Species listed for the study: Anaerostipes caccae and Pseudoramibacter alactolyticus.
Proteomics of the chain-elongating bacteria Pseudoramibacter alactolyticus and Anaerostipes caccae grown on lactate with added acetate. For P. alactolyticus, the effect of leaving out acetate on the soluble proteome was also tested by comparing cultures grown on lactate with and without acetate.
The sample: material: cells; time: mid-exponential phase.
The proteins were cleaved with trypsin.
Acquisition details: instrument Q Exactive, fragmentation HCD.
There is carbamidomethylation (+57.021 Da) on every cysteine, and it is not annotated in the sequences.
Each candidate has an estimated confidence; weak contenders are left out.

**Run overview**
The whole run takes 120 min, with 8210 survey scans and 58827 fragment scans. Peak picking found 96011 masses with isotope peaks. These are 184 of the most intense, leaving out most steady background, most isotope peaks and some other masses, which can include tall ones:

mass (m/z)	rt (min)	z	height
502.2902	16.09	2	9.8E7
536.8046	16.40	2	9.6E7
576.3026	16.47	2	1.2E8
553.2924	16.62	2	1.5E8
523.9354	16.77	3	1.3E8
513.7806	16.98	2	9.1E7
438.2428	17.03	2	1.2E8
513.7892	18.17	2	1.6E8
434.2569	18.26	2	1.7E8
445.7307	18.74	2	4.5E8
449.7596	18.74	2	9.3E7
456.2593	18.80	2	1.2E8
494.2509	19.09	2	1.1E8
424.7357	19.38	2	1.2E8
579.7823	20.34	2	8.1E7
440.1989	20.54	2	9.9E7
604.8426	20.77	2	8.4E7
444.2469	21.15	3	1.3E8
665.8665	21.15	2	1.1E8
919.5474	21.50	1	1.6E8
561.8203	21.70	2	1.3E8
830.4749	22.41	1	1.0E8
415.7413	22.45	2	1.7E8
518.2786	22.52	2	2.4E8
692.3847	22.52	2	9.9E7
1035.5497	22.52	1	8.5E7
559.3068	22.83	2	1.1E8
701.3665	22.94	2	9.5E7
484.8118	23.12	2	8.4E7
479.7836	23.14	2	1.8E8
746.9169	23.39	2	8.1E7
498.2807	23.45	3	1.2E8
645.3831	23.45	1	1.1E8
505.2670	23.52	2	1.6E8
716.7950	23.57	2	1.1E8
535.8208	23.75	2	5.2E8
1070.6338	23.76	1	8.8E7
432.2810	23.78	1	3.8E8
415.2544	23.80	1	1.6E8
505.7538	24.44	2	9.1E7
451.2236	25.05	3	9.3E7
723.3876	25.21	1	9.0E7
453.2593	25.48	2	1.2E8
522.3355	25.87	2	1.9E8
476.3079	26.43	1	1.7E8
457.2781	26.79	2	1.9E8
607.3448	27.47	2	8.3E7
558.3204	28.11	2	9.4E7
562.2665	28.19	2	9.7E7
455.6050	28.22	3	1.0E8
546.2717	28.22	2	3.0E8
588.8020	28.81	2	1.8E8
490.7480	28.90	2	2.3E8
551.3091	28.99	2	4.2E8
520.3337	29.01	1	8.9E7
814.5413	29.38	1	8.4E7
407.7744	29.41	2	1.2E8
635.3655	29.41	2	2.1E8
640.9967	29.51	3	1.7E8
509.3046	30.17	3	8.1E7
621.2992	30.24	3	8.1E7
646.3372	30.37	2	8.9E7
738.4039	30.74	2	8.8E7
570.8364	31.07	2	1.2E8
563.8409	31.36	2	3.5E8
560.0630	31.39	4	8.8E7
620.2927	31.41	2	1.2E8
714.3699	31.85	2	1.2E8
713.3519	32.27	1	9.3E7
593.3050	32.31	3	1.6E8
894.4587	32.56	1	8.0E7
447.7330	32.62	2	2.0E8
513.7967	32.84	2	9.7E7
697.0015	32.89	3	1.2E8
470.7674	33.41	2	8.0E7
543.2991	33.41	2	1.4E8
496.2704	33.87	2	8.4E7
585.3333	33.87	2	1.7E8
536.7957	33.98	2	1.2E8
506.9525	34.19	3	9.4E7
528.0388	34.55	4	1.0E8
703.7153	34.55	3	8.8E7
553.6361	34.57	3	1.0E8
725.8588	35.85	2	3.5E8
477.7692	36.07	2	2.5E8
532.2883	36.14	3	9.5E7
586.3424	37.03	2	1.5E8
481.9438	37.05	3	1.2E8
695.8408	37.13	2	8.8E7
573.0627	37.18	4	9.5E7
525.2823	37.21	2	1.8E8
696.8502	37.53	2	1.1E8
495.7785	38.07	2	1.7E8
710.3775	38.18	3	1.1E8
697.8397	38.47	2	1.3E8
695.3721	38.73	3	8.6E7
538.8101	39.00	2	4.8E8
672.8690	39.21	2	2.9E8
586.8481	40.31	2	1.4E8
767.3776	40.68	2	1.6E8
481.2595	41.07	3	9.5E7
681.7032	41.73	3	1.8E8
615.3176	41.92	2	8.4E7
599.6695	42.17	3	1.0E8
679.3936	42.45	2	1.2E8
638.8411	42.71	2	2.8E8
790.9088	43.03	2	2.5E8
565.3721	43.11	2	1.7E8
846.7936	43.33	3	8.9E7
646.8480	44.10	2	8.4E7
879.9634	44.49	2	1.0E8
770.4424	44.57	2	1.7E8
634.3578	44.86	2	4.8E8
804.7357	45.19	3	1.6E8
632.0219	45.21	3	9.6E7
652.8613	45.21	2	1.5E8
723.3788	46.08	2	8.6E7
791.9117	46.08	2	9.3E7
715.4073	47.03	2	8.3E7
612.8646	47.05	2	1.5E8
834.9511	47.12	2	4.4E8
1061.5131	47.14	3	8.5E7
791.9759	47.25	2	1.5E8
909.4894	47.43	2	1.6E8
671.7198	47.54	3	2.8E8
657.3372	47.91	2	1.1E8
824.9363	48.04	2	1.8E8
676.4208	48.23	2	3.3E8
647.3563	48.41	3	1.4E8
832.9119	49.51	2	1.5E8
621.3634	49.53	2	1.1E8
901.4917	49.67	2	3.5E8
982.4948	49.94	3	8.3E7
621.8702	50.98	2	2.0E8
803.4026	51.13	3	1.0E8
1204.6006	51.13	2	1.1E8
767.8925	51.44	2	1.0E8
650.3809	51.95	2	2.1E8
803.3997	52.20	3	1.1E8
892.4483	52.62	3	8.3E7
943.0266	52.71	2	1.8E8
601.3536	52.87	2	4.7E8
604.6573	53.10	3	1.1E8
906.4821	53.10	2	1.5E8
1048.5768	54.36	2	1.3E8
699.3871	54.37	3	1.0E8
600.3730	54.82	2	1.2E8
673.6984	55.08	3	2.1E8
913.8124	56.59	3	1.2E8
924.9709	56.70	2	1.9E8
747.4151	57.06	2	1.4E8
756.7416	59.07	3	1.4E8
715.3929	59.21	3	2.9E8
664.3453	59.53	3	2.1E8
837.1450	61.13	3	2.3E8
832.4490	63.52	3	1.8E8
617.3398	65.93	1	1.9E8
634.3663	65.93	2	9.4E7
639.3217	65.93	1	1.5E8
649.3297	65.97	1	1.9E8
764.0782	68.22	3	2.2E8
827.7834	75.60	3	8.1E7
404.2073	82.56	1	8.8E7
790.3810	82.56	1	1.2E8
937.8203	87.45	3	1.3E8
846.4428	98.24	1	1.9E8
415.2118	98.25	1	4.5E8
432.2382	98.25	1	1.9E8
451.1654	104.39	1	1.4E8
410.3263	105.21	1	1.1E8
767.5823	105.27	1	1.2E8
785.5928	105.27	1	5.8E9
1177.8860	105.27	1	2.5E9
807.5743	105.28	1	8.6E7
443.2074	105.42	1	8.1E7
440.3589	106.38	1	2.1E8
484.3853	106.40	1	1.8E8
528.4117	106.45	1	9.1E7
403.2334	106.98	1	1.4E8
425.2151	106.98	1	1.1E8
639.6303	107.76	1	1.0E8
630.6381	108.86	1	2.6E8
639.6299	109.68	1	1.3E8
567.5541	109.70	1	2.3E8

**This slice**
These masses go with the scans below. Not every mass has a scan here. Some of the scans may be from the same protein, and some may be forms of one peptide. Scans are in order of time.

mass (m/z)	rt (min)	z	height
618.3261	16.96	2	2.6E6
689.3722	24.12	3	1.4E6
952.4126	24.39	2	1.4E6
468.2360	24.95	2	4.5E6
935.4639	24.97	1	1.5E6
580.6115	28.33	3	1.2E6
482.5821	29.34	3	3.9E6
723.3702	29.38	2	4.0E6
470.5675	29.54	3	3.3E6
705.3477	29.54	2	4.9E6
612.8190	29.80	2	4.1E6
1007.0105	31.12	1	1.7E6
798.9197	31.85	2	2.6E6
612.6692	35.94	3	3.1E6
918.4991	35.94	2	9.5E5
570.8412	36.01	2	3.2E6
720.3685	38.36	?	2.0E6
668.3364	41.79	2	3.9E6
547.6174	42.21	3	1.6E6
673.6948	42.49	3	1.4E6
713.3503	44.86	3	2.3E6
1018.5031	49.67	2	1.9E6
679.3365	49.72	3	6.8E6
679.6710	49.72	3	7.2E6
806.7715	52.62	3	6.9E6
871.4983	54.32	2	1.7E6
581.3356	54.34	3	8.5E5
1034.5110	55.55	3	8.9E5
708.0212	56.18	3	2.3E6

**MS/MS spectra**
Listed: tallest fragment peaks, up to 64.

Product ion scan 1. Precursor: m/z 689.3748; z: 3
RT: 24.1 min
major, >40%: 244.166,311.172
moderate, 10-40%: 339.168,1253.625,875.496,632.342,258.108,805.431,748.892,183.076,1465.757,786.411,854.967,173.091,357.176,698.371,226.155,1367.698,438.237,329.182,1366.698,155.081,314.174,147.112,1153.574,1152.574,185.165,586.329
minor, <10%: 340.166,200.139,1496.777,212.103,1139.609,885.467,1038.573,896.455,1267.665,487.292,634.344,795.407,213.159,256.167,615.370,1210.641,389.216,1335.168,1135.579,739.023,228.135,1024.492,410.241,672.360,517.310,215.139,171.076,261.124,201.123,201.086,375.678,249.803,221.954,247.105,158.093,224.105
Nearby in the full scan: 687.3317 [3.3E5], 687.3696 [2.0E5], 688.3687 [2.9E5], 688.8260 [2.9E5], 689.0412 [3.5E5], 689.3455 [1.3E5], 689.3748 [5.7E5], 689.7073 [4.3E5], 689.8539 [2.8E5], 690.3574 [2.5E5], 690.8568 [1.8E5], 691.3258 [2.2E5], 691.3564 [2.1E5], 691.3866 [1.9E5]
Proposed peptide: EAGVVLTGAGATYPYKKDPK via the M+1 peak [99%]
Labelled peaks: 147.112 (y1) | 173.091 (a2) | 183.076 (b2-18) | 185.165 (internal-VL-28) | 201.086 (b2) | 213.159 (internal-VL) | 215.139 (internal-LT) | 226.155 (y2-18) | 228.135 (internal-AGV) | 244.166 (y2) | 256.167 (internal-GVV) | 258.108 (b3) | 261.124 (internal-YP) | 329.182 (a4) | 339.168 (b4-18) | 357.176 (b4) | 389.216 (internal-PYK) | 438.237 (b5-18) | 487.292 (y4) | 517.310 (internal-PYKK) | 632.342 (internal-PYKKD) | 634.344 (y11^2+) | 698.371 (y13^2+) | 748.892 (y14^2+) | 805.431 (y15^2+) | 854.967 (y16^2+) | 875.496 (y7) | 1038.573 (y8) | 1139.609 (y9) | 1210.641 (y10) | 1267.665 (y11) | 1496.777 (y14)

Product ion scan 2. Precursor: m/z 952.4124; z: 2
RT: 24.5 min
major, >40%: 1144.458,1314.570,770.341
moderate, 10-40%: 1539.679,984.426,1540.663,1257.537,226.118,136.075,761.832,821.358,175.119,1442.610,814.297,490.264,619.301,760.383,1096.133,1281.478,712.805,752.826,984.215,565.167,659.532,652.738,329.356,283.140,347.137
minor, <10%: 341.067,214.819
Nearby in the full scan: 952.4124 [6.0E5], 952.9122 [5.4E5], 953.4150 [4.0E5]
Proposed peptide: YSNPQGICYSDETVDR [99%]
Labelled peaks: 136.075 (imm(Y)) | 175.119 (y1) | 226.118 (internal-PQ) | 283.140 (internal-PQG) | 347.137 (b3-18) | 490.264 (y4) | 619.301 (y5) | 712.805 (y12-18^2+) | 761.832 (y13-17^2+) | 770.341 (y13^2+) | 821.358 (y7) | 984.426 (y8) | 1144.458 (y9) | 1257.537 (y10) | 1314.570 (y11) | 1442.610 (y12) | 1539.679 (y13)

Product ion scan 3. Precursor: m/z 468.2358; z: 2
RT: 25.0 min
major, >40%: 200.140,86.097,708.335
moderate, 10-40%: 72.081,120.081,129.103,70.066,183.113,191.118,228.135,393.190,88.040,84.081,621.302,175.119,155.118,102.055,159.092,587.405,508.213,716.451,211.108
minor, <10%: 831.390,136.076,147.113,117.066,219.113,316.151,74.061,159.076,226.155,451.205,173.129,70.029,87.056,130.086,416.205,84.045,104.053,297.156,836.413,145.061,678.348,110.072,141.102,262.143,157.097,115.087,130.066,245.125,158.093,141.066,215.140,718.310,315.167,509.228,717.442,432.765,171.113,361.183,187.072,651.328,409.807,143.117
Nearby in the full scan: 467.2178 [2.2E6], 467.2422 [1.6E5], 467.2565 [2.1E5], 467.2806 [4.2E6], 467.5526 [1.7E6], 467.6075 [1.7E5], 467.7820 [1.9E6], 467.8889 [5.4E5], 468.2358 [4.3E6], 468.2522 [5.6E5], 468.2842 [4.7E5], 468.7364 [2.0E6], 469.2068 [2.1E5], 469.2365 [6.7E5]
Proposed peptide: NLSLDMSR [99%]
Labelled peaks: 86.097 (imm(L/I)) | 87.056 (a1) | 88.040 (imm(D)) | 104.053 (imm(M)) | 158.093 (y1-17) | 175.119 (y1) | 200.140 (a2) | 211.108 (b2-17) | 228.135 (b2) | 245.125 (y2-17) | 297.156 (b3-18) | 315.167 (b3) | 316.151 (internal-SLD) | 393.190 (y3) | 621.302 (y5) | 708.335 (y6)

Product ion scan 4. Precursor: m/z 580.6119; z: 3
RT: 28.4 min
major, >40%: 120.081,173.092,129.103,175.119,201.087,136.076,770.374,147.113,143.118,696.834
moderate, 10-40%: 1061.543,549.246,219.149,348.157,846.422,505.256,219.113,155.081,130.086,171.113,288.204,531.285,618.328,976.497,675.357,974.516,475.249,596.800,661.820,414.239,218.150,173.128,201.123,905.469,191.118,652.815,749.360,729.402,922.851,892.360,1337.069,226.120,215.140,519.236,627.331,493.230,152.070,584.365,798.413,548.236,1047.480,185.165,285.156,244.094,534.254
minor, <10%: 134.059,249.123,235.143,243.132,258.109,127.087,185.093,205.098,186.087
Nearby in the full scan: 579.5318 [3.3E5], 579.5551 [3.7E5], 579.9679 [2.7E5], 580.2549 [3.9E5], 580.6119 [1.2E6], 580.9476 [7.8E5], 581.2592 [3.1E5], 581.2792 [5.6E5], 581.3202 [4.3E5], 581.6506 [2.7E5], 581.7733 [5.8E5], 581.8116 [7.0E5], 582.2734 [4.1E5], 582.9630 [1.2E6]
Proposed peptide: AEFAEMSKEELEQAK [99%]
Labelled peaks: 120.081 (imm(F)) | 129.103 (y1-18) | 130.086 (y1-17) | 147.113 (y1) | 173.092 (a2) | 191.118 (internal-FA-28) | 201.087 (b2) | 201.123 (y2-17) | 215.140 (internal-EL-28) | 218.150 (y2) | 219.113 (internal-FA) | 243.132 (internal-EL) | 258.109 (internal-EQ) | 348.157 (b3) | 475.249 (y4) | 548.236 (b5) | 596.800 (y10^2+) | 696.834 (y12^2+) | 770.374 (y13^2+) | 846.422 (y7) | 974.516 (y8) | 1061.543 (y9)

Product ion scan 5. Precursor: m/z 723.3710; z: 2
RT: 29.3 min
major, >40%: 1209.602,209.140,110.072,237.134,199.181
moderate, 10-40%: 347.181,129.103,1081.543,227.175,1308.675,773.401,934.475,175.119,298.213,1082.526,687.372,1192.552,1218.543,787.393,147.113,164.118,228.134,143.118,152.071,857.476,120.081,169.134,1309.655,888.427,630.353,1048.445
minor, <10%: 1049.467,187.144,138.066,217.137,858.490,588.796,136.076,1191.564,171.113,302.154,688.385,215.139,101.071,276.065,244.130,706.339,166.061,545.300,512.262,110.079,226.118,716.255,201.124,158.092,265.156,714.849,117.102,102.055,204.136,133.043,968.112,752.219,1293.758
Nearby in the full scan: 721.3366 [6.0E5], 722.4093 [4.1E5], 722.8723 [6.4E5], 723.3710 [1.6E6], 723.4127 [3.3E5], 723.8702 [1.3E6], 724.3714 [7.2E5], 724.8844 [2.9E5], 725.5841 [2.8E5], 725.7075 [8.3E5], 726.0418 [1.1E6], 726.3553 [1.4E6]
Proposed peptide: HVQFFQNAEGLR [99%]
Labelled peaks: 101.071 (imm(Q)) | 102.055 (imm(E)) | 110.072 (imm(H)) | 120.081 (imm(F)) | 143.118 (internal-GL-28) | 158.092 (y1-17) | 171.113 (internal-GL) | 175.119 (y1) | 209.140 (a2) | 228.134 (internal-VQ) | 237.134 (b2) | 347.181 (b3-18) | 512.262 (b4) | 545.300 (y5) | 714.849 (prec-17^2+) | 787.393 (b6) | 934.475 (y8) | 1081.543 (y9) | 1209.602 (y10) | 1308.675 (y11)

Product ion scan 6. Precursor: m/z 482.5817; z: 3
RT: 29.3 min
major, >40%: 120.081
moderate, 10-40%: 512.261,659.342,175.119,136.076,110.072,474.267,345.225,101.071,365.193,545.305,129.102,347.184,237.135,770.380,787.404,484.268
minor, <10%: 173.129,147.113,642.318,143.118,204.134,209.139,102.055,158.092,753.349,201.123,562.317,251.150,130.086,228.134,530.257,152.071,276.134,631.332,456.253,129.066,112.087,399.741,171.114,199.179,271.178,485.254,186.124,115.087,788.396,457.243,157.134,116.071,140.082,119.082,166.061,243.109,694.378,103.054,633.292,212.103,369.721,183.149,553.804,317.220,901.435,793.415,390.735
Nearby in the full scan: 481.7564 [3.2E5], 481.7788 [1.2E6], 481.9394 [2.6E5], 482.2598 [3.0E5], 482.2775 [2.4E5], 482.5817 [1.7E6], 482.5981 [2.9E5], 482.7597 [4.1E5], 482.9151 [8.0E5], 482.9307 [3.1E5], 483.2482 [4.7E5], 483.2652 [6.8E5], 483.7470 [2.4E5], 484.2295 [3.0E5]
Same neutral mass as scan 5, at another charge and at about the same time. Recurring here: that scan's b2, b4, y1 and y5.
Proposed peptide: HVQFFQNAEGLR [99%]
Labelled peaks: 101.071 (imm(Q)) | 102.055 (imm(E)) | 110.072 (imm(H)) | 112.087 (imm(R-17)) | 120.081 (imm(F)) | 143.118 (internal-GL-28) | 158.092 (y1-17) | 171.114 (internal-GL) | 175.119 (y1) | 209.139 (a2) | 228.134 (internal-VQ) | 237.135 (b2) | 243.109 (internal-QN) | 271.178 (y2-17) | 276.134 (internal-QF) | 345.225 (y3) | 347.184 (b3-18) | 365.193 (b3) | 456.253 (y4-18) | 457.243 (y4-17) | 474.267 (y4) | 484.268 (a4) | 512.261 (b4) | 545.305 (y5) | 631.332 (a5) | 642.318 (y6-17) | 659.342 (b5) | 770.380 (y7-17) | 901.435 (b7)

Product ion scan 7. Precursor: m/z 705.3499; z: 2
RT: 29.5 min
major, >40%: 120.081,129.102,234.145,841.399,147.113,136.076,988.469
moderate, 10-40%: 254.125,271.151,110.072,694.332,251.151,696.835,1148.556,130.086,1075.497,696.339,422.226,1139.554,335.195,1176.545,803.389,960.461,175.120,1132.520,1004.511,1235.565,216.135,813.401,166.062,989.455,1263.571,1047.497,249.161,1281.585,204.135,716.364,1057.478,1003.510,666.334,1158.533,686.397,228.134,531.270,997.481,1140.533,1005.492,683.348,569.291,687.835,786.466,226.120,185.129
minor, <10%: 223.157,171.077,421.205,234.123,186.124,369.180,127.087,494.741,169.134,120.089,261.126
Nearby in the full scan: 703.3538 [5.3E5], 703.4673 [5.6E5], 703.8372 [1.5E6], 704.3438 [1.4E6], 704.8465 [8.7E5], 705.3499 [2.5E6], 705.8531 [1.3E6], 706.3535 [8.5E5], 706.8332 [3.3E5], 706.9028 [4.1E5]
Proposed peptide: NRPYYFFSTSK [99%]
Labelled peaks: 120.081 (imm(F)) | 129.102 (y1-18) | 130.086 (y1-17) | 136.076 (imm(Y)) | 147.113 (y1) | 216.135 (y2-18) | 234.145 (y2) | 254.125 (b2-17) | 261.126 (internal-PY) | 271.151 (b2) | 335.195 (y3) | 421.205 (b6^2+) | 422.226 (y4) | 494.741 (b7^2+) | 531.270 (b4) | 569.291 (y5) | 666.334 (a5) | 694.332 (b5) | 696.339 (prec-18^2+) | 696.835 (prec-17^2+) | 716.364 (y6) | 813.401 (a6) | 841.399 (b6) | 988.469 (b7) | 1057.478 (b8-18) | 1075.497 (b8) | 1139.554 (y9) | 1148.556 (a9) | 1158.533 (b9-18) | 1176.545 (b9) | 1263.571 (b10)

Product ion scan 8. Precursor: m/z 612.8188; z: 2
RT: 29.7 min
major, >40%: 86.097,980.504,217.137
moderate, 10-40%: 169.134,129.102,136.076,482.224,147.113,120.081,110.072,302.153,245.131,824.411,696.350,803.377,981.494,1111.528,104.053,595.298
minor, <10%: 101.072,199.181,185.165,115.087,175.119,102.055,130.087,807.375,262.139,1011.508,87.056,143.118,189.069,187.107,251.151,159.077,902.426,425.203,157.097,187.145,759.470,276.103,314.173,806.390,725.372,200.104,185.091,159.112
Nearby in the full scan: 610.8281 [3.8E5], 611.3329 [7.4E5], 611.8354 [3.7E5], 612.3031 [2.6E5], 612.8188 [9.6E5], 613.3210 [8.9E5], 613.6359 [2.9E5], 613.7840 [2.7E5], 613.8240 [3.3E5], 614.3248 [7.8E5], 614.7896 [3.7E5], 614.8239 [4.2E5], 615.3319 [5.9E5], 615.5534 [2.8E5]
Proposed peptide: IMGVQTIGYDK [99%]
Labelled peaks: 86.097 (imm(L/I)) | 101.072 (imm(Q)) | 104.053 (imm(M)) | 129.102 (y1-18) | 130.087 (y1-17) | 136.076 (imm(Y)) | 147.113 (y1) | 157.097 (internal-GV) | 189.069 (internal-MG) | 217.137 (a2) | 245.131 (b2) | 262.139 (y2) | 302.153 (b3) | 425.203 (y3) | 482.224 (y4) | 696.350 (y6) | 824.411 (y7) | 980.504 (y9)

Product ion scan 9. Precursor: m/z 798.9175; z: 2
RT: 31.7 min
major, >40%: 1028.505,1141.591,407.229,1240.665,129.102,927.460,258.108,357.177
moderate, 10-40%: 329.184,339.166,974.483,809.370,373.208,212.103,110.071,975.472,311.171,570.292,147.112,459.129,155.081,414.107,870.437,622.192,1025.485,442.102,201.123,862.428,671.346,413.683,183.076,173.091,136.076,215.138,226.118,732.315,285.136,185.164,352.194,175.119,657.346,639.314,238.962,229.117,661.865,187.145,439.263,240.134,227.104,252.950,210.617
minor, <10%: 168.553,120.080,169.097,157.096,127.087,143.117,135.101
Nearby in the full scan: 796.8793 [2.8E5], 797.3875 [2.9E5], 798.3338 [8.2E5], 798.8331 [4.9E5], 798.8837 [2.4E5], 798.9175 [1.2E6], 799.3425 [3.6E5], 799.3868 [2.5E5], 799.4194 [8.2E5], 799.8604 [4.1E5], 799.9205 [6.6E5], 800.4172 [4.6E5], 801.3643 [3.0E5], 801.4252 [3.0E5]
Proposed peptide: EAGVVLTGAGATYPYK [99%]
Labelled peaks: 129.102 (y1-18) | 136.076 (imm(Y)) | 147.112 (y1) | 157.096 (internal-GV) | 173.091 (a2) | 183.076 (b2-18) | 187.145 (internal-LT-28) | 215.138 (internal-LT) | 258.108 (b3) | 329.184 (a4) | 339.166 (b4-18) | 357.177 (b4) | 407.229 (y3) | 570.292 (y4) | 671.346 (y5) | 870.437 (y8) | 927.460 (y9) | 1028.505 (y10) | 1141.591 (y11) | 1240.665 (y12)

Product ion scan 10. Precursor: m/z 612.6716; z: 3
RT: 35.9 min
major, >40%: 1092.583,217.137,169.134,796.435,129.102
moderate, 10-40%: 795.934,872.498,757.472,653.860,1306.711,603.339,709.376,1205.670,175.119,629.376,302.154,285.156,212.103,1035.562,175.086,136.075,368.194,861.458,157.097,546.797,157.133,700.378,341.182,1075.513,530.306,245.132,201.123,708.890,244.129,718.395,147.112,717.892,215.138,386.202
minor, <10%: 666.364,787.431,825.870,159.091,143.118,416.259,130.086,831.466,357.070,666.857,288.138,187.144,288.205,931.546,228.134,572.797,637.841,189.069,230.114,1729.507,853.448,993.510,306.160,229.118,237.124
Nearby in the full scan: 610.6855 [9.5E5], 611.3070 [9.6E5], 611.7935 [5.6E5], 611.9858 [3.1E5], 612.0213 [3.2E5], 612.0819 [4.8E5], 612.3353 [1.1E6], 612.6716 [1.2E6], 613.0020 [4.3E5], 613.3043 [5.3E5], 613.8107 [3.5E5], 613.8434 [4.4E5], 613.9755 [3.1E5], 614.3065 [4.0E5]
Proposed peptide: IMGVQTIGYDKVNQLR via the M+1 peak [99%]
Labelled peaks: 129.102 (internal-GV-28) | 136.075 (imm(Y)) | 157.097 (internal-GV) | 175.119 (y1) | 187.144 (internal-TI-28) | 189.069 (internal-MG) | 212.103 (internal-QT-18) | 215.138 (internal-TI) | 217.137 (a2) | 228.134 (internal-VQ) | 230.114 (internal-QT) | 244.129 (internal-DK) | 245.132 (b2) | 285.156 (internal-GVQ) | 288.138 (internal-MGV) | 288.205 (y2) | 302.154 (b3) | 386.202 (internal-GVQT) | 416.259 (y3) | 530.306 (y4) | 546.797 (y9^2+) | 603.339 (y10^2+) | 629.376 (y5) | 653.860 (y11^2+) | 708.890 (y12-18^2+) | 709.376 (y12-17^2+) | 717.892 (y12^2+) | 718.395 (y12^2+ isotope) | 757.472 (y6) | 787.431 (y14-17^2+) | 795.934 (y14^2+) | 796.435 (y14^2+ isotope) | 861.458 (y15^2+) | 872.498 (y7) | 1035.562 (y8) | 1092.583 (y9) | 1205.670 (y10) | 1306.711 (y11)

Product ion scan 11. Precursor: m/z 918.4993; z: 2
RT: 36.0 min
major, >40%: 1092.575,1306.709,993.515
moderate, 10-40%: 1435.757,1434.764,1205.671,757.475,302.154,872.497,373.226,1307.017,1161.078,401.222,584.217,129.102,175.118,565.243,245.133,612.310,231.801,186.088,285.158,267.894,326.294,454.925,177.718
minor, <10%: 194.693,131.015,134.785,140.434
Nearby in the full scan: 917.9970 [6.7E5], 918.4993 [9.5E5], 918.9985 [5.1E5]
Proposed peptide: IMGVQTIGYDKVNQLR via the M+1 peak [99%]
Labelled peaks: 175.118 (y1) | 245.133 (b2) | 285.158 (internal-GVQ) | 302.154 (b3) | 373.226 (a4) | 401.222 (b4) | 612.310 (b6-18) | 757.475 (y6) | 872.497 (y7) | 1092.575 (y9) | 1205.671 (y10) | 1306.709 (y11) | 1434.764 (y12) | 1435.757 (y12 isotope)

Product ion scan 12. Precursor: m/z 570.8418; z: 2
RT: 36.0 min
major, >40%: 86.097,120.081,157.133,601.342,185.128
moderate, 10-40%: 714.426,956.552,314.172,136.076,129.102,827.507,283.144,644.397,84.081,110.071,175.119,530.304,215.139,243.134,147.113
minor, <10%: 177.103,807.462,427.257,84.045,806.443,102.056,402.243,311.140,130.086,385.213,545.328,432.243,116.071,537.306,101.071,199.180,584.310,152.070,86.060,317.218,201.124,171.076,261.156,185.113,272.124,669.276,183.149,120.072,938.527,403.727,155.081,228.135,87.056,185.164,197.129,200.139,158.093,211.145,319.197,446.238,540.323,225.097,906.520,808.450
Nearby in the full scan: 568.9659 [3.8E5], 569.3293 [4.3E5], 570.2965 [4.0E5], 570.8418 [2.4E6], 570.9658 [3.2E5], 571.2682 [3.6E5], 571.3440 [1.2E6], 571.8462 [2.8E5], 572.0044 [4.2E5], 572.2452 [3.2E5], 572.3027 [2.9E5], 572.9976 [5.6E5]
Proposed peptide: AIELIAQNLR [99%]
Labelled peaks: 84.045 (imm(E-18)) | 86.097 (imm(L/I)) | 87.056 (imm(N)) | 101.071 (imm(Q)) | 102.056 (imm(E)) | 157.133 (a2) | 158.093 (y1-17) | 175.119 (y1) | 185.128 (b2) | 200.139 (internal-NL-28) | 215.139 (internal-IE-28) | 228.135 (internal-NL) | 243.134 (internal-IE) | 314.172 (b3) | 402.243 (y3) | 427.257 (b4) | 530.304 (y4) | 584.310 (y5-17) | 601.342 (y5) | 714.426 (y6) | 827.507 (y7) | 956.552 (y8)

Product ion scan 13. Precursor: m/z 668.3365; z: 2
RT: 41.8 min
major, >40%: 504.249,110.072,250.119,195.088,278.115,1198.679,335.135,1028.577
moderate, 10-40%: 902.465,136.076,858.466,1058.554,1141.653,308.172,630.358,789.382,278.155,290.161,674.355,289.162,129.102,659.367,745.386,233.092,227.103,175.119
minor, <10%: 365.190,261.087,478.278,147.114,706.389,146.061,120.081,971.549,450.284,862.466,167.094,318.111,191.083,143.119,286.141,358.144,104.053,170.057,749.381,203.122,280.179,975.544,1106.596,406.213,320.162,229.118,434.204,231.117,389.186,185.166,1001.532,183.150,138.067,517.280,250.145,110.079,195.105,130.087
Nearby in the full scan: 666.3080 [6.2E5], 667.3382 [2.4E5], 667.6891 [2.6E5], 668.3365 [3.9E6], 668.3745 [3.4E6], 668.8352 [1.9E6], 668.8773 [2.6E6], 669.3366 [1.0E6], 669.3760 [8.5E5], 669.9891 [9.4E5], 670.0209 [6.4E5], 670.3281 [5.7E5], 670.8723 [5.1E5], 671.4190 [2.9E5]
Proposed peptide: NYGVLDGIPEMK [99%]
Labelled peaks: 104.053 (imm(M)) | 129.102 (y1-18) | 130.087 (y1-17) | 136.076 (imm(Y)) | 147.114 (y1) | 227.103 (internal-PE) | 229.118 (internal-LD) | 250.119 (a2) | 261.087 (b2-17) | 278.115 (b2) | 278.155 (y2) | 286.141 (internal-LDG) | 318.111 (b3-17) | 320.162 (internal-YGV) | 335.135 (b3) | 358.144 (internal-PEM) | 389.186 (y3-18) | 434.204 (b4) | 504.249 (y4) | 674.355 (y6) | 789.382 (y7) | 902.465 (y8) | 1001.532 (y9) | 1058.554 (y10)
Probable co-eluting peptide: HGIGIIDIVENR [z=2] - 175.119 (y1) | 195.088 (b2) | 289.162 (y2) | 308.172 (b3) | 478.278 (b5) | 630.358 (y5) | 706.389 (b7) | 745.386 (y6) | 858.466 (y7) | 971.549 (y8) | 1028.577 (y9) | 1141.653 (y10) | 1198.679 (y11)

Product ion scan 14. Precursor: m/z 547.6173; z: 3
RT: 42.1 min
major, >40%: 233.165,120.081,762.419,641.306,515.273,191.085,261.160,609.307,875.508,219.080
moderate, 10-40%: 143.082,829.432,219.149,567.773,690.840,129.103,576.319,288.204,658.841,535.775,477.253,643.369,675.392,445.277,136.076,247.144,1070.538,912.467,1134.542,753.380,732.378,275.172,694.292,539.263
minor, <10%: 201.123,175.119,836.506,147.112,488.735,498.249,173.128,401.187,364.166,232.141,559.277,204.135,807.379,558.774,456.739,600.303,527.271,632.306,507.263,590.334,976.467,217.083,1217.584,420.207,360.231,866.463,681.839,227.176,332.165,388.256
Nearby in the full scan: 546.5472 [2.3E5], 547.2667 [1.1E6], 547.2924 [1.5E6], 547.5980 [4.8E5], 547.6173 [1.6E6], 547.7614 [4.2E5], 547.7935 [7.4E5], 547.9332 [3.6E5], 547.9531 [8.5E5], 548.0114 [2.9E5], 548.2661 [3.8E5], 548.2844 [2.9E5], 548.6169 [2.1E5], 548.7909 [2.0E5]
Proposed peptide: LFVFGTM[+15.9949]GEKPWGR [99%]
Labelled peaks: 120.081 (imm(F)) | 175.119 (y1) | 219.149 (internal-FV-28) | 232.141 (y2) | 233.165 (a2) | 247.144 (internal-FV) | 261.160 (b2) | 360.231 (b3) | 456.739 (y8-64^2+) | 488.735 (y8^2+) | 498.249 (y4-17) | 507.263 (y9-64^2+) | 515.273 (y4) | 535.775 (y10-64^2+) | 539.263 (y9^2+) | 558.774 (y10-18^2+) | 559.277 (y10-18^2+ isotope) | 567.773 (y10^2+) | 609.307 (y11-64^2+) | 632.306 (y11-18^2+) | 641.306 (y11^2+) | 643.369 (y5) | 658.841 (y12-64^2+) | 681.839 (y12-18^2+) | 690.840 (y12^2+) | 829.432 (y7) | 912.467 (y8-64) | 976.467 (y8) | 1070.538 (y10-64) | 1134.542 (y10)
Probable co-eluting peptide: SMLSVMGLGAK [z=2] - 147.112 (y1) | 219.080 (b2) | 275.172 (y3) | 332.165 (b3) | 388.256 (y4) | 445.277 (y5) | 576.319 (y6) | 762.419 (y8) | 875.508 (y9)

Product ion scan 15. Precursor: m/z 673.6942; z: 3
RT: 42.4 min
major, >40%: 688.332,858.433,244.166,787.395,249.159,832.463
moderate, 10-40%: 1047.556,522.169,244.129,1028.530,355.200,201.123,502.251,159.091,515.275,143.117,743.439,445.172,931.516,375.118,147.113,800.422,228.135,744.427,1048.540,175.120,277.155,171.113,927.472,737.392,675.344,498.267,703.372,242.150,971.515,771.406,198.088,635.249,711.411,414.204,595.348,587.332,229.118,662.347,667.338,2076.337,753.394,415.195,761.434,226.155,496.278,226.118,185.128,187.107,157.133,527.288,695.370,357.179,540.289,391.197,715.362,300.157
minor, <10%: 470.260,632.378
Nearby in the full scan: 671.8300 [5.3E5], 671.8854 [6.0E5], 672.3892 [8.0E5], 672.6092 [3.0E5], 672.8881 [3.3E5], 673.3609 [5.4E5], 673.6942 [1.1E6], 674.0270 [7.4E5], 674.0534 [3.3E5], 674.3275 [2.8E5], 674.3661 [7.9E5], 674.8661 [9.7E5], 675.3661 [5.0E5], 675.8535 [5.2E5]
Proposed peptide: YLNKELAGTGLAVWEEPK via the M+1 peak [98%]
Labelled peaks: 143.117 (internal-GL-28) | 147.113 (y1) | 157.133 (internal-LA-28) | 159.091 (imm(W)) | 171.113 (internal-GL) | 185.128 (internal-LA) | 187.107 (y3^2+) | 226.155 (y2-18) | 228.135 (internal-LN) | 242.150 (internal-LAG) | 244.166 (y2) | 249.159 (a2) | 277.155 (b2) | 355.200 (y3-18) | 391.197 (b3) | 415.195 (internal-VWE) | 445.172 (internal-WEE) | 502.251 (y4) | 515.275 (b10-18^2+) | 688.332 (y5) | 761.434 (b6) | 787.395 (y6) | 832.463 (b7) | 858.433 (y7) | 927.472 (b17-18^2+) | 971.515 (y8) | 1028.530 (y9) | 1047.556 (b10)

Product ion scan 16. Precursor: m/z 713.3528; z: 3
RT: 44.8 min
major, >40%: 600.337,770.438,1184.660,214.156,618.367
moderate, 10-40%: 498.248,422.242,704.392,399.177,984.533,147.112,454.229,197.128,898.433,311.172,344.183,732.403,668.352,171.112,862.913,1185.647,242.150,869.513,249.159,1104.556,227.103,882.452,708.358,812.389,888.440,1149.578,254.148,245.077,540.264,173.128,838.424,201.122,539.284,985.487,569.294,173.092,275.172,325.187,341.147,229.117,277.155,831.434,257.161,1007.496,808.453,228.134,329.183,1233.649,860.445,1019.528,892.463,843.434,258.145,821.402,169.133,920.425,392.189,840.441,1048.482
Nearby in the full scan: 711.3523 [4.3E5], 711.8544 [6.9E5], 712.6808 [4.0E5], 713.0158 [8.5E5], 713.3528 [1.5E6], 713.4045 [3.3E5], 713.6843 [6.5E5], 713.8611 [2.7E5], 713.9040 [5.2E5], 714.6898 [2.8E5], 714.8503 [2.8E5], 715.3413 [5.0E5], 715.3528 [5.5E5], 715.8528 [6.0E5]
Proposed peptide: GLTAATGM[+15.9949]DALTHAIEGYTTK [90%]
Labelled peaks: 147.112 (y1) | 171.112 (b2) | 254.148 (b3-18) | 325.187 (b4-18) | 569.294 (y5) | 812.389 (y15^2+) | 862.913 (y16^2+) | 882.452 (y8) | 898.433 (y17^2+) | 1019.528 (y9) | 1233.649 (y11)

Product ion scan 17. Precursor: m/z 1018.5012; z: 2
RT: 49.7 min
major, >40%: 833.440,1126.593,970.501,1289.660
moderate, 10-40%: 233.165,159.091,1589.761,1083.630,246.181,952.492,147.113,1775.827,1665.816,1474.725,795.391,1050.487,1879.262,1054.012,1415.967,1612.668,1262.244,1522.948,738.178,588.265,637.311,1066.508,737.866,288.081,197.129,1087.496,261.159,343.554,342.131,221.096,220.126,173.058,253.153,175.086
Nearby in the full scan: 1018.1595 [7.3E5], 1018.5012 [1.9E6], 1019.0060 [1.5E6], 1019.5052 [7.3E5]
Proposed peptide: IFWDNAYGVHPVFEDVK [99%]
Labelled peaks: 147.113 (y1) | 159.091 (imm(W)) | 197.129 (internal-PV) | 233.165 (a2) | 246.181 (y2) | 261.159 (b2) | 588.265 (internal-PVFED) | 637.311 (y5) | 737.866 (y13^2+) | 795.391 (y14^2+) | 833.440 (y7) | 952.492 (y8-18) | 970.501 (y8) | 1066.508 (b9) | 1126.593 (y10) | 1289.660 (y11) | 1474.725 (y13) | 1589.761 (y14) | 1775.827 (y15)

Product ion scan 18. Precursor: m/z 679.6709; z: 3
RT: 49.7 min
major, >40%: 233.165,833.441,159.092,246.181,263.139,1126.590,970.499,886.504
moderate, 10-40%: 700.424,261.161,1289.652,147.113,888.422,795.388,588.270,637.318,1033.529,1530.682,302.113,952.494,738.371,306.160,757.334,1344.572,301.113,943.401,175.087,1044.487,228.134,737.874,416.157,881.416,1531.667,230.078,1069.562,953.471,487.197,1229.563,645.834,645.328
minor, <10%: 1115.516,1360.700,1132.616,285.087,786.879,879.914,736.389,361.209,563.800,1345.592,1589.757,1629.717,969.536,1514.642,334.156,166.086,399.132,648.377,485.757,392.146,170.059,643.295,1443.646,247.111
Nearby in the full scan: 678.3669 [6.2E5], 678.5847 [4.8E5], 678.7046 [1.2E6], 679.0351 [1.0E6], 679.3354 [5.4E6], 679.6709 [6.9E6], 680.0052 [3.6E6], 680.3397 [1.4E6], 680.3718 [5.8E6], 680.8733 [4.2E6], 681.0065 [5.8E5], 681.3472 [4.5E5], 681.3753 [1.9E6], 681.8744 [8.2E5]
Proposed peptide: IFWDNAYGVHPVFEDVK via the M+1 peak [99%]
Labelled peaks: 147.113 (y1) | 159.092 (imm(W)) | 230.078 (internal-DN) | 233.165 (a2) | 246.181 (y2) | 261.161 (b2) | 301.113 (internal-DNA) | 302.113 (internal-WD) | 306.160 (internal-FW-28) | 334.156 (internal-FW) | 361.209 (y3) | 392.146 (internal-FED) | 416.157 (internal-WDN) | 485.757 (y8^2+) | 487.197 (internal-WDNA) | 563.800 (y10^2+) | 588.270 (internal-PVFED) | 637.318 (y5) | 645.328 (y11^2+) | 645.834 (y11^2+ isotope) | 736.389 (y6) | 737.874 (y13^2+) | 738.371 (y13^2+ isotope) | 786.879 (y14-17^2+) | 795.388 (y14^2+) | 833.441 (y7) | 879.914 (y15-17^2+) | 888.422 (y15^2+) | 952.494 (y8-18) | 953.471 (y8-17) | 970.499 (y8) | 1069.562 (y9) | 1126.590 (y10) | 1289.652 (y11) | 1360.700 (y12) | 1589.757 (y14)

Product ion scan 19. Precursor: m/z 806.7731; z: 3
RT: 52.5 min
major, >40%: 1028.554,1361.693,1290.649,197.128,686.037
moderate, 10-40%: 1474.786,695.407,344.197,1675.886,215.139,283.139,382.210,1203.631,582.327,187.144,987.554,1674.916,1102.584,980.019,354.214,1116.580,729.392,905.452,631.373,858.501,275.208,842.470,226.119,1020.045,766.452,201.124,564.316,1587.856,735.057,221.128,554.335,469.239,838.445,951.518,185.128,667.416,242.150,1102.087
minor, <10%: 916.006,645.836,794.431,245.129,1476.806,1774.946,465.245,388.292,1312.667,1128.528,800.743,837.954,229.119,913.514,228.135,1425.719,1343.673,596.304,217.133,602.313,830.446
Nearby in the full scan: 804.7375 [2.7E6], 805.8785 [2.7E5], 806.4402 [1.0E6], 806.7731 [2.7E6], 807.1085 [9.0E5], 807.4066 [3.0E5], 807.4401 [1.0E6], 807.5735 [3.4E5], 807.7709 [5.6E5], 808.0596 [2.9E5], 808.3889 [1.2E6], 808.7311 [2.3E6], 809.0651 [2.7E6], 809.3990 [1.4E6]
Proposed peptide: ITFPGAGVSLIASSEENINEIKK via the M+1 peak [99%]
Labelled peaks: 185.128 (internal-IA) | 187.144 (a2) | 197.128 (b2-18) | 201.124 (internal-SL) | 215.139 (b2) | 217.133 (internal-FP-28) | 226.119 (internal-PGA) | 228.135 (internal-NI) | 245.129 (internal-FP) | 275.208 (y2) | 283.139 (internal-PGAG) | 344.197 (b3-18) | 382.210 (internal-PGAGV) | 388.292 (y3) | 469.239 (internal-PGAGVS) | 602.313 (y10^2+) | 631.373 (y5) | 645.836 (y11^2+) | 686.037 (y20^3+) | 729.392 (y13-17^2+) | 735.057 (y21^3+) | 794.431 (y14^2+) | 830.446 (b9) | 837.954 (y15^2+) | 858.501 (y7) | 916.006 (y17^2+) | 951.518 (y18^2+) | 980.019 (y19^2+) | 987.554 (y8) | 1020.045 (y20-17^2+) | 1028.554 (y20^2+) | 1102.087 (y21^2+) | 1102.584 (y21^2+ isotope) | 1116.580 (y9) | 1203.631 (y10) | 1290.649 (y11) | 1343.673 (y12-18) | 1361.693 (y12) | 1474.786 (y13) | 1587.856 (y14) | 1674.916 (y15)

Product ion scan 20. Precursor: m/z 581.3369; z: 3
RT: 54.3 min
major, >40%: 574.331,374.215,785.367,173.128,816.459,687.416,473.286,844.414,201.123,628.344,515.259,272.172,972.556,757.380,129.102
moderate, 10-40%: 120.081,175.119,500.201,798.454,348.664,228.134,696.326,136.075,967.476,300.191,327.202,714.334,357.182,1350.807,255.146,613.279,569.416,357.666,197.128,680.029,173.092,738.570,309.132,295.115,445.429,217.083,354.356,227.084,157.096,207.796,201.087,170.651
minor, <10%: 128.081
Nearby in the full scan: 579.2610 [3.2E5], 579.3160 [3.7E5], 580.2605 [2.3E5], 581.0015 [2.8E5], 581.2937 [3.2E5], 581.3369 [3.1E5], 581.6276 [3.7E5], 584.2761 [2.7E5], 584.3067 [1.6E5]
Proposed peptide: TVVINLEGVELTVAQR via the M+1 peak [99%]
Labelled peaks: 129.102 (internal-GV-28) | 157.096 (internal-GV) | 173.128 (a2) | 175.119 (y1) | 201.123 (b2) | 228.134 (internal-IN) | 300.191 (b3) | 327.202 (internal-VIN) | 374.215 (y3) | 473.286 (y4) | 574.331 (y5) | 687.416 (y6) | 798.454 (y7-18) | 816.459 (y7) | 972.556 (y9)

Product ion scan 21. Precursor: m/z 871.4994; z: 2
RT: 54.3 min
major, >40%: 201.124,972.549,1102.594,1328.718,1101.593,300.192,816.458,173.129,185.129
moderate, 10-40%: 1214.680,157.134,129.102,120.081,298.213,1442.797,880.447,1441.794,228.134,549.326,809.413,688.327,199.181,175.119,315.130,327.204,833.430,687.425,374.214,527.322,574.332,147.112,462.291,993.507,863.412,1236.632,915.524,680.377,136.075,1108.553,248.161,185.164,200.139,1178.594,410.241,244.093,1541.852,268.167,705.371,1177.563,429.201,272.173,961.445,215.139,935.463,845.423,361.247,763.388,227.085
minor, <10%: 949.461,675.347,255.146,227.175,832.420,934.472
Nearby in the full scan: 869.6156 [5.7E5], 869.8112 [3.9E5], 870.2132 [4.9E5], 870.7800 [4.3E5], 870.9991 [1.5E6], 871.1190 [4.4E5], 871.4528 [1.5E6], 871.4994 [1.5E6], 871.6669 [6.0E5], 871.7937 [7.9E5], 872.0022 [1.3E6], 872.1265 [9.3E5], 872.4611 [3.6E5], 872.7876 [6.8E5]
Proposed peptide: TVVINLEGVELTVAQR via the M+1 peak [99%]
Labelled peaks: 173.129 (a2) | 175.119 (y1) | 200.139 (internal-IN-28) | 201.124 (b2) | 215.139 (internal-LT) | 228.134 (internal-IN) | 300.192 (b3) | 327.204 (internal-VIN) | 374.214 (y3) | 527.322 (b5) | 574.332 (y5) | 816.458 (y7) | 915.524 (y8) | 972.549 (y9) | 1101.593 (y10) | 1102.594 (y10 isotope) | 1214.680 (y11) | 1328.718 (y12) | 1441.794 (y13) | 1442.797 (y13 isotope)

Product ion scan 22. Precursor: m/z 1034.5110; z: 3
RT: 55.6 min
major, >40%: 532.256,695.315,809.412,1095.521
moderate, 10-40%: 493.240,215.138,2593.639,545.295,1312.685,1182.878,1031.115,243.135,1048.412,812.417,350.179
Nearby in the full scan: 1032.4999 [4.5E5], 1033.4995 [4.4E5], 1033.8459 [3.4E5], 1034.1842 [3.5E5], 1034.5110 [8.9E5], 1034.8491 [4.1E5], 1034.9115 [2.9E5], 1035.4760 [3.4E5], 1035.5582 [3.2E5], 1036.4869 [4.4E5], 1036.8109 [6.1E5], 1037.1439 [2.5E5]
Proposed peptide: ELAGTGLAVWEEPKGGYFVSVDVYPGCAK via the M+2 peak [60%] / something unlisted [40%]
Labelled peaks: 215.138 (a2) | 243.135 (b2) | 532.256 (y5) | 695.315 (y6) | 1095.521 (y10)

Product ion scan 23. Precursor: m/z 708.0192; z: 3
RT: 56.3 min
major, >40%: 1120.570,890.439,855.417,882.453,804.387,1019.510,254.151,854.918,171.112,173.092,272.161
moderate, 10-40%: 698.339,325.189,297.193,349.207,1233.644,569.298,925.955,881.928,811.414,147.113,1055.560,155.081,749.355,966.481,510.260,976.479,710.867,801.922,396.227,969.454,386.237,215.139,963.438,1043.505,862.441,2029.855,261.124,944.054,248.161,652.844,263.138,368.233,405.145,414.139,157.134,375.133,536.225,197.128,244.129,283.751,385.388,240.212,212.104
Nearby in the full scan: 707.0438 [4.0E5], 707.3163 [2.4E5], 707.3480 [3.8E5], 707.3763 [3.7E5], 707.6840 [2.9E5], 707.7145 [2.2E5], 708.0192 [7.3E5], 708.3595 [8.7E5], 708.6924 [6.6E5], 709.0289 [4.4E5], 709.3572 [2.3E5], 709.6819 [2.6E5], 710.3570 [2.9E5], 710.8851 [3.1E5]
Compared with scan 16, the neutral mass is about 16.00 Da lighter. The peaks in common include that scan's b2, y1, y5, y8, y9 and y11. Shifted by that mass, divided by the ion's charge: scan 16's y15^2+ to 804.387, y16^2+ to 854.918, y17^2+ to 890.439.
Proposed peptide: GLTAATGMDALTHAIEGYTTK [90%]
Labelled peaks: 147.113 (y1) | 155.081 (internal-TA-18) | 171.112 (b2) | 173.092 (internal-TA) | 197.128 (internal-LT-18) | 215.139 (internal-LT) | 244.129 (internal-TAA) | 248.161 (y2) | 254.151 (b3-18) | 272.161 (b3) | 325.189 (b4-18) | 349.207 (y3) | 375.133 (internal-GMDA) | 396.227 (b5-18) | 405.145 (internal-TGMD) | 510.260 (y9^2+) | 569.298 (y5) | 652.844 (y12^2+) | 698.339 (y6) | 804.387 (y15^2+) | 811.414 (y7) | 854.918 (y16^2+) | 855.417 (y16^2+ isotope) | 881.928 (y17-17^2+) | 882.453 (y8) | 890.439 (y17^2+) | 925.955 (y18^2+) | 976.479 (y19^2+) | 1019.510 (y9) | 1120.570 (y10) | 1233.644 (y11)

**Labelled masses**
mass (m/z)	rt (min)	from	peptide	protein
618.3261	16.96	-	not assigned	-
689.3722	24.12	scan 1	EAGVVLTGAGATYPYKKDPK via the M+1 peak	Aminotransferase (B0MEA7)
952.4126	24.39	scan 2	YSNPQGICYSDETVDR	Aminotransferase (B0MEA7)
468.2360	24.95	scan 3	NLSLDMSR	Aminotransferase (B0MEA7)
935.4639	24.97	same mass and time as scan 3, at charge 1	NLSLDMSR	Aminotransferase (B0MEA7)
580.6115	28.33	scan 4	AEFAEMSKEELEQAK	Aminotransferase (B0MEA7)
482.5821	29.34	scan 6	HVQFFQNAEGLR	Aminotransferase (B0MEA7)
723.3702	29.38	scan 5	HVQFFQNAEGLR	Aminotransferase (B0MEA7)
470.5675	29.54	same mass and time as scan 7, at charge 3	NRPYYFFSTSK	Aminotransferase (B0MEA7)
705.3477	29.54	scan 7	NRPYYFFSTSK	Aminotransferase (B0MEA7)
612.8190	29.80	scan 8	IMGVQTIGYDK	Aminotransferase (B0MEA7)
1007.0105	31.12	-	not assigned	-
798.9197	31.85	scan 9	EAGVVLTGAGATYPYK	Aminotransferase (B0MEA7)
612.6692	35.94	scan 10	IMGVQTIGYDKVNQLR via the M+1 peak	Aminotransferase (B0MEA7)
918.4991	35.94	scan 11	IMGVQTIGYDKVNQLR via the M+1 peak	Aminotransferase (B0MEA7)
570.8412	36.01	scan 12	AIELIAQNLR	fucO
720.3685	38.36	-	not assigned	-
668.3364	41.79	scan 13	NYGVLDGIPEMK	Aminotransferase (B0MEA7)
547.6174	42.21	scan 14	LFVFGTM[+15.9949]GEKPWGR	Aminotransferase (B0MEA7)
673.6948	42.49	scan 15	YLNKELAGTGLAVWEEPK via the M+1 peak	Aminotransferase (B0MEA7)
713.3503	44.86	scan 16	GLTAATGM[+15.9949]DALTHAIEGYTTK	fucO
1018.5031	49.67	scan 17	IFWDNAYGVHPVFEDVK	Aminotransferase (B0MEA7)
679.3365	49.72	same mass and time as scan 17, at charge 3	IFWDNAYGVHPVFEDVK	Aminotransferase (B0MEA7)
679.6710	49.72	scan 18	IFWDNAYGVHPVFEDVK via the M+1 peak	Aminotransferase (B0MEA7)
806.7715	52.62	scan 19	ITFPGAGVSLIASSEENINEIKK via the M+1 peak	Aminotransferase (B0MEA7)
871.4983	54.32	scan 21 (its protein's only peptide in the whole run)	TVVINLEGVELTVAQR via the M+1 peak	sepF (rests on one peptide)
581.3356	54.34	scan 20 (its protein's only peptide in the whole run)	TVVINLEGVELTVAQR via the M+1 peak	sepF (rests on one peptide)
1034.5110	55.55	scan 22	ELAGTGLAVWEEPKGGYFVSVDVYPGCAK via the M+2 peak (uncertain)	Aminotransferase (B0MEA7), if the peptide is right
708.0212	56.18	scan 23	GLTAATGMDALTHAIEGYTTK	fucO

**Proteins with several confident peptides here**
- Scans 1, 2, 3, 4, 5, 6, 7, 8, 9, 10, 11, 13, 14, 15, 17, 18 and 19: 14 peptides of Aminotransferase (ANACAC_01902, B0MEA7, Anaerostipes caccae). These scans cover residues 12-26, 40-47, 78-89, 121-134, 195-210, 223-239, 254-315, 335-352 and 375-394 of its 432 residues. Scan 22 may belong here too.
- Scans 12, 16 and 23: 2 peptides of Lactaldehyde reductase (fucO, B0MFC1, Anaerostipes caccae). These scans cover residues 187-207 and 220-229 of its 382 residues.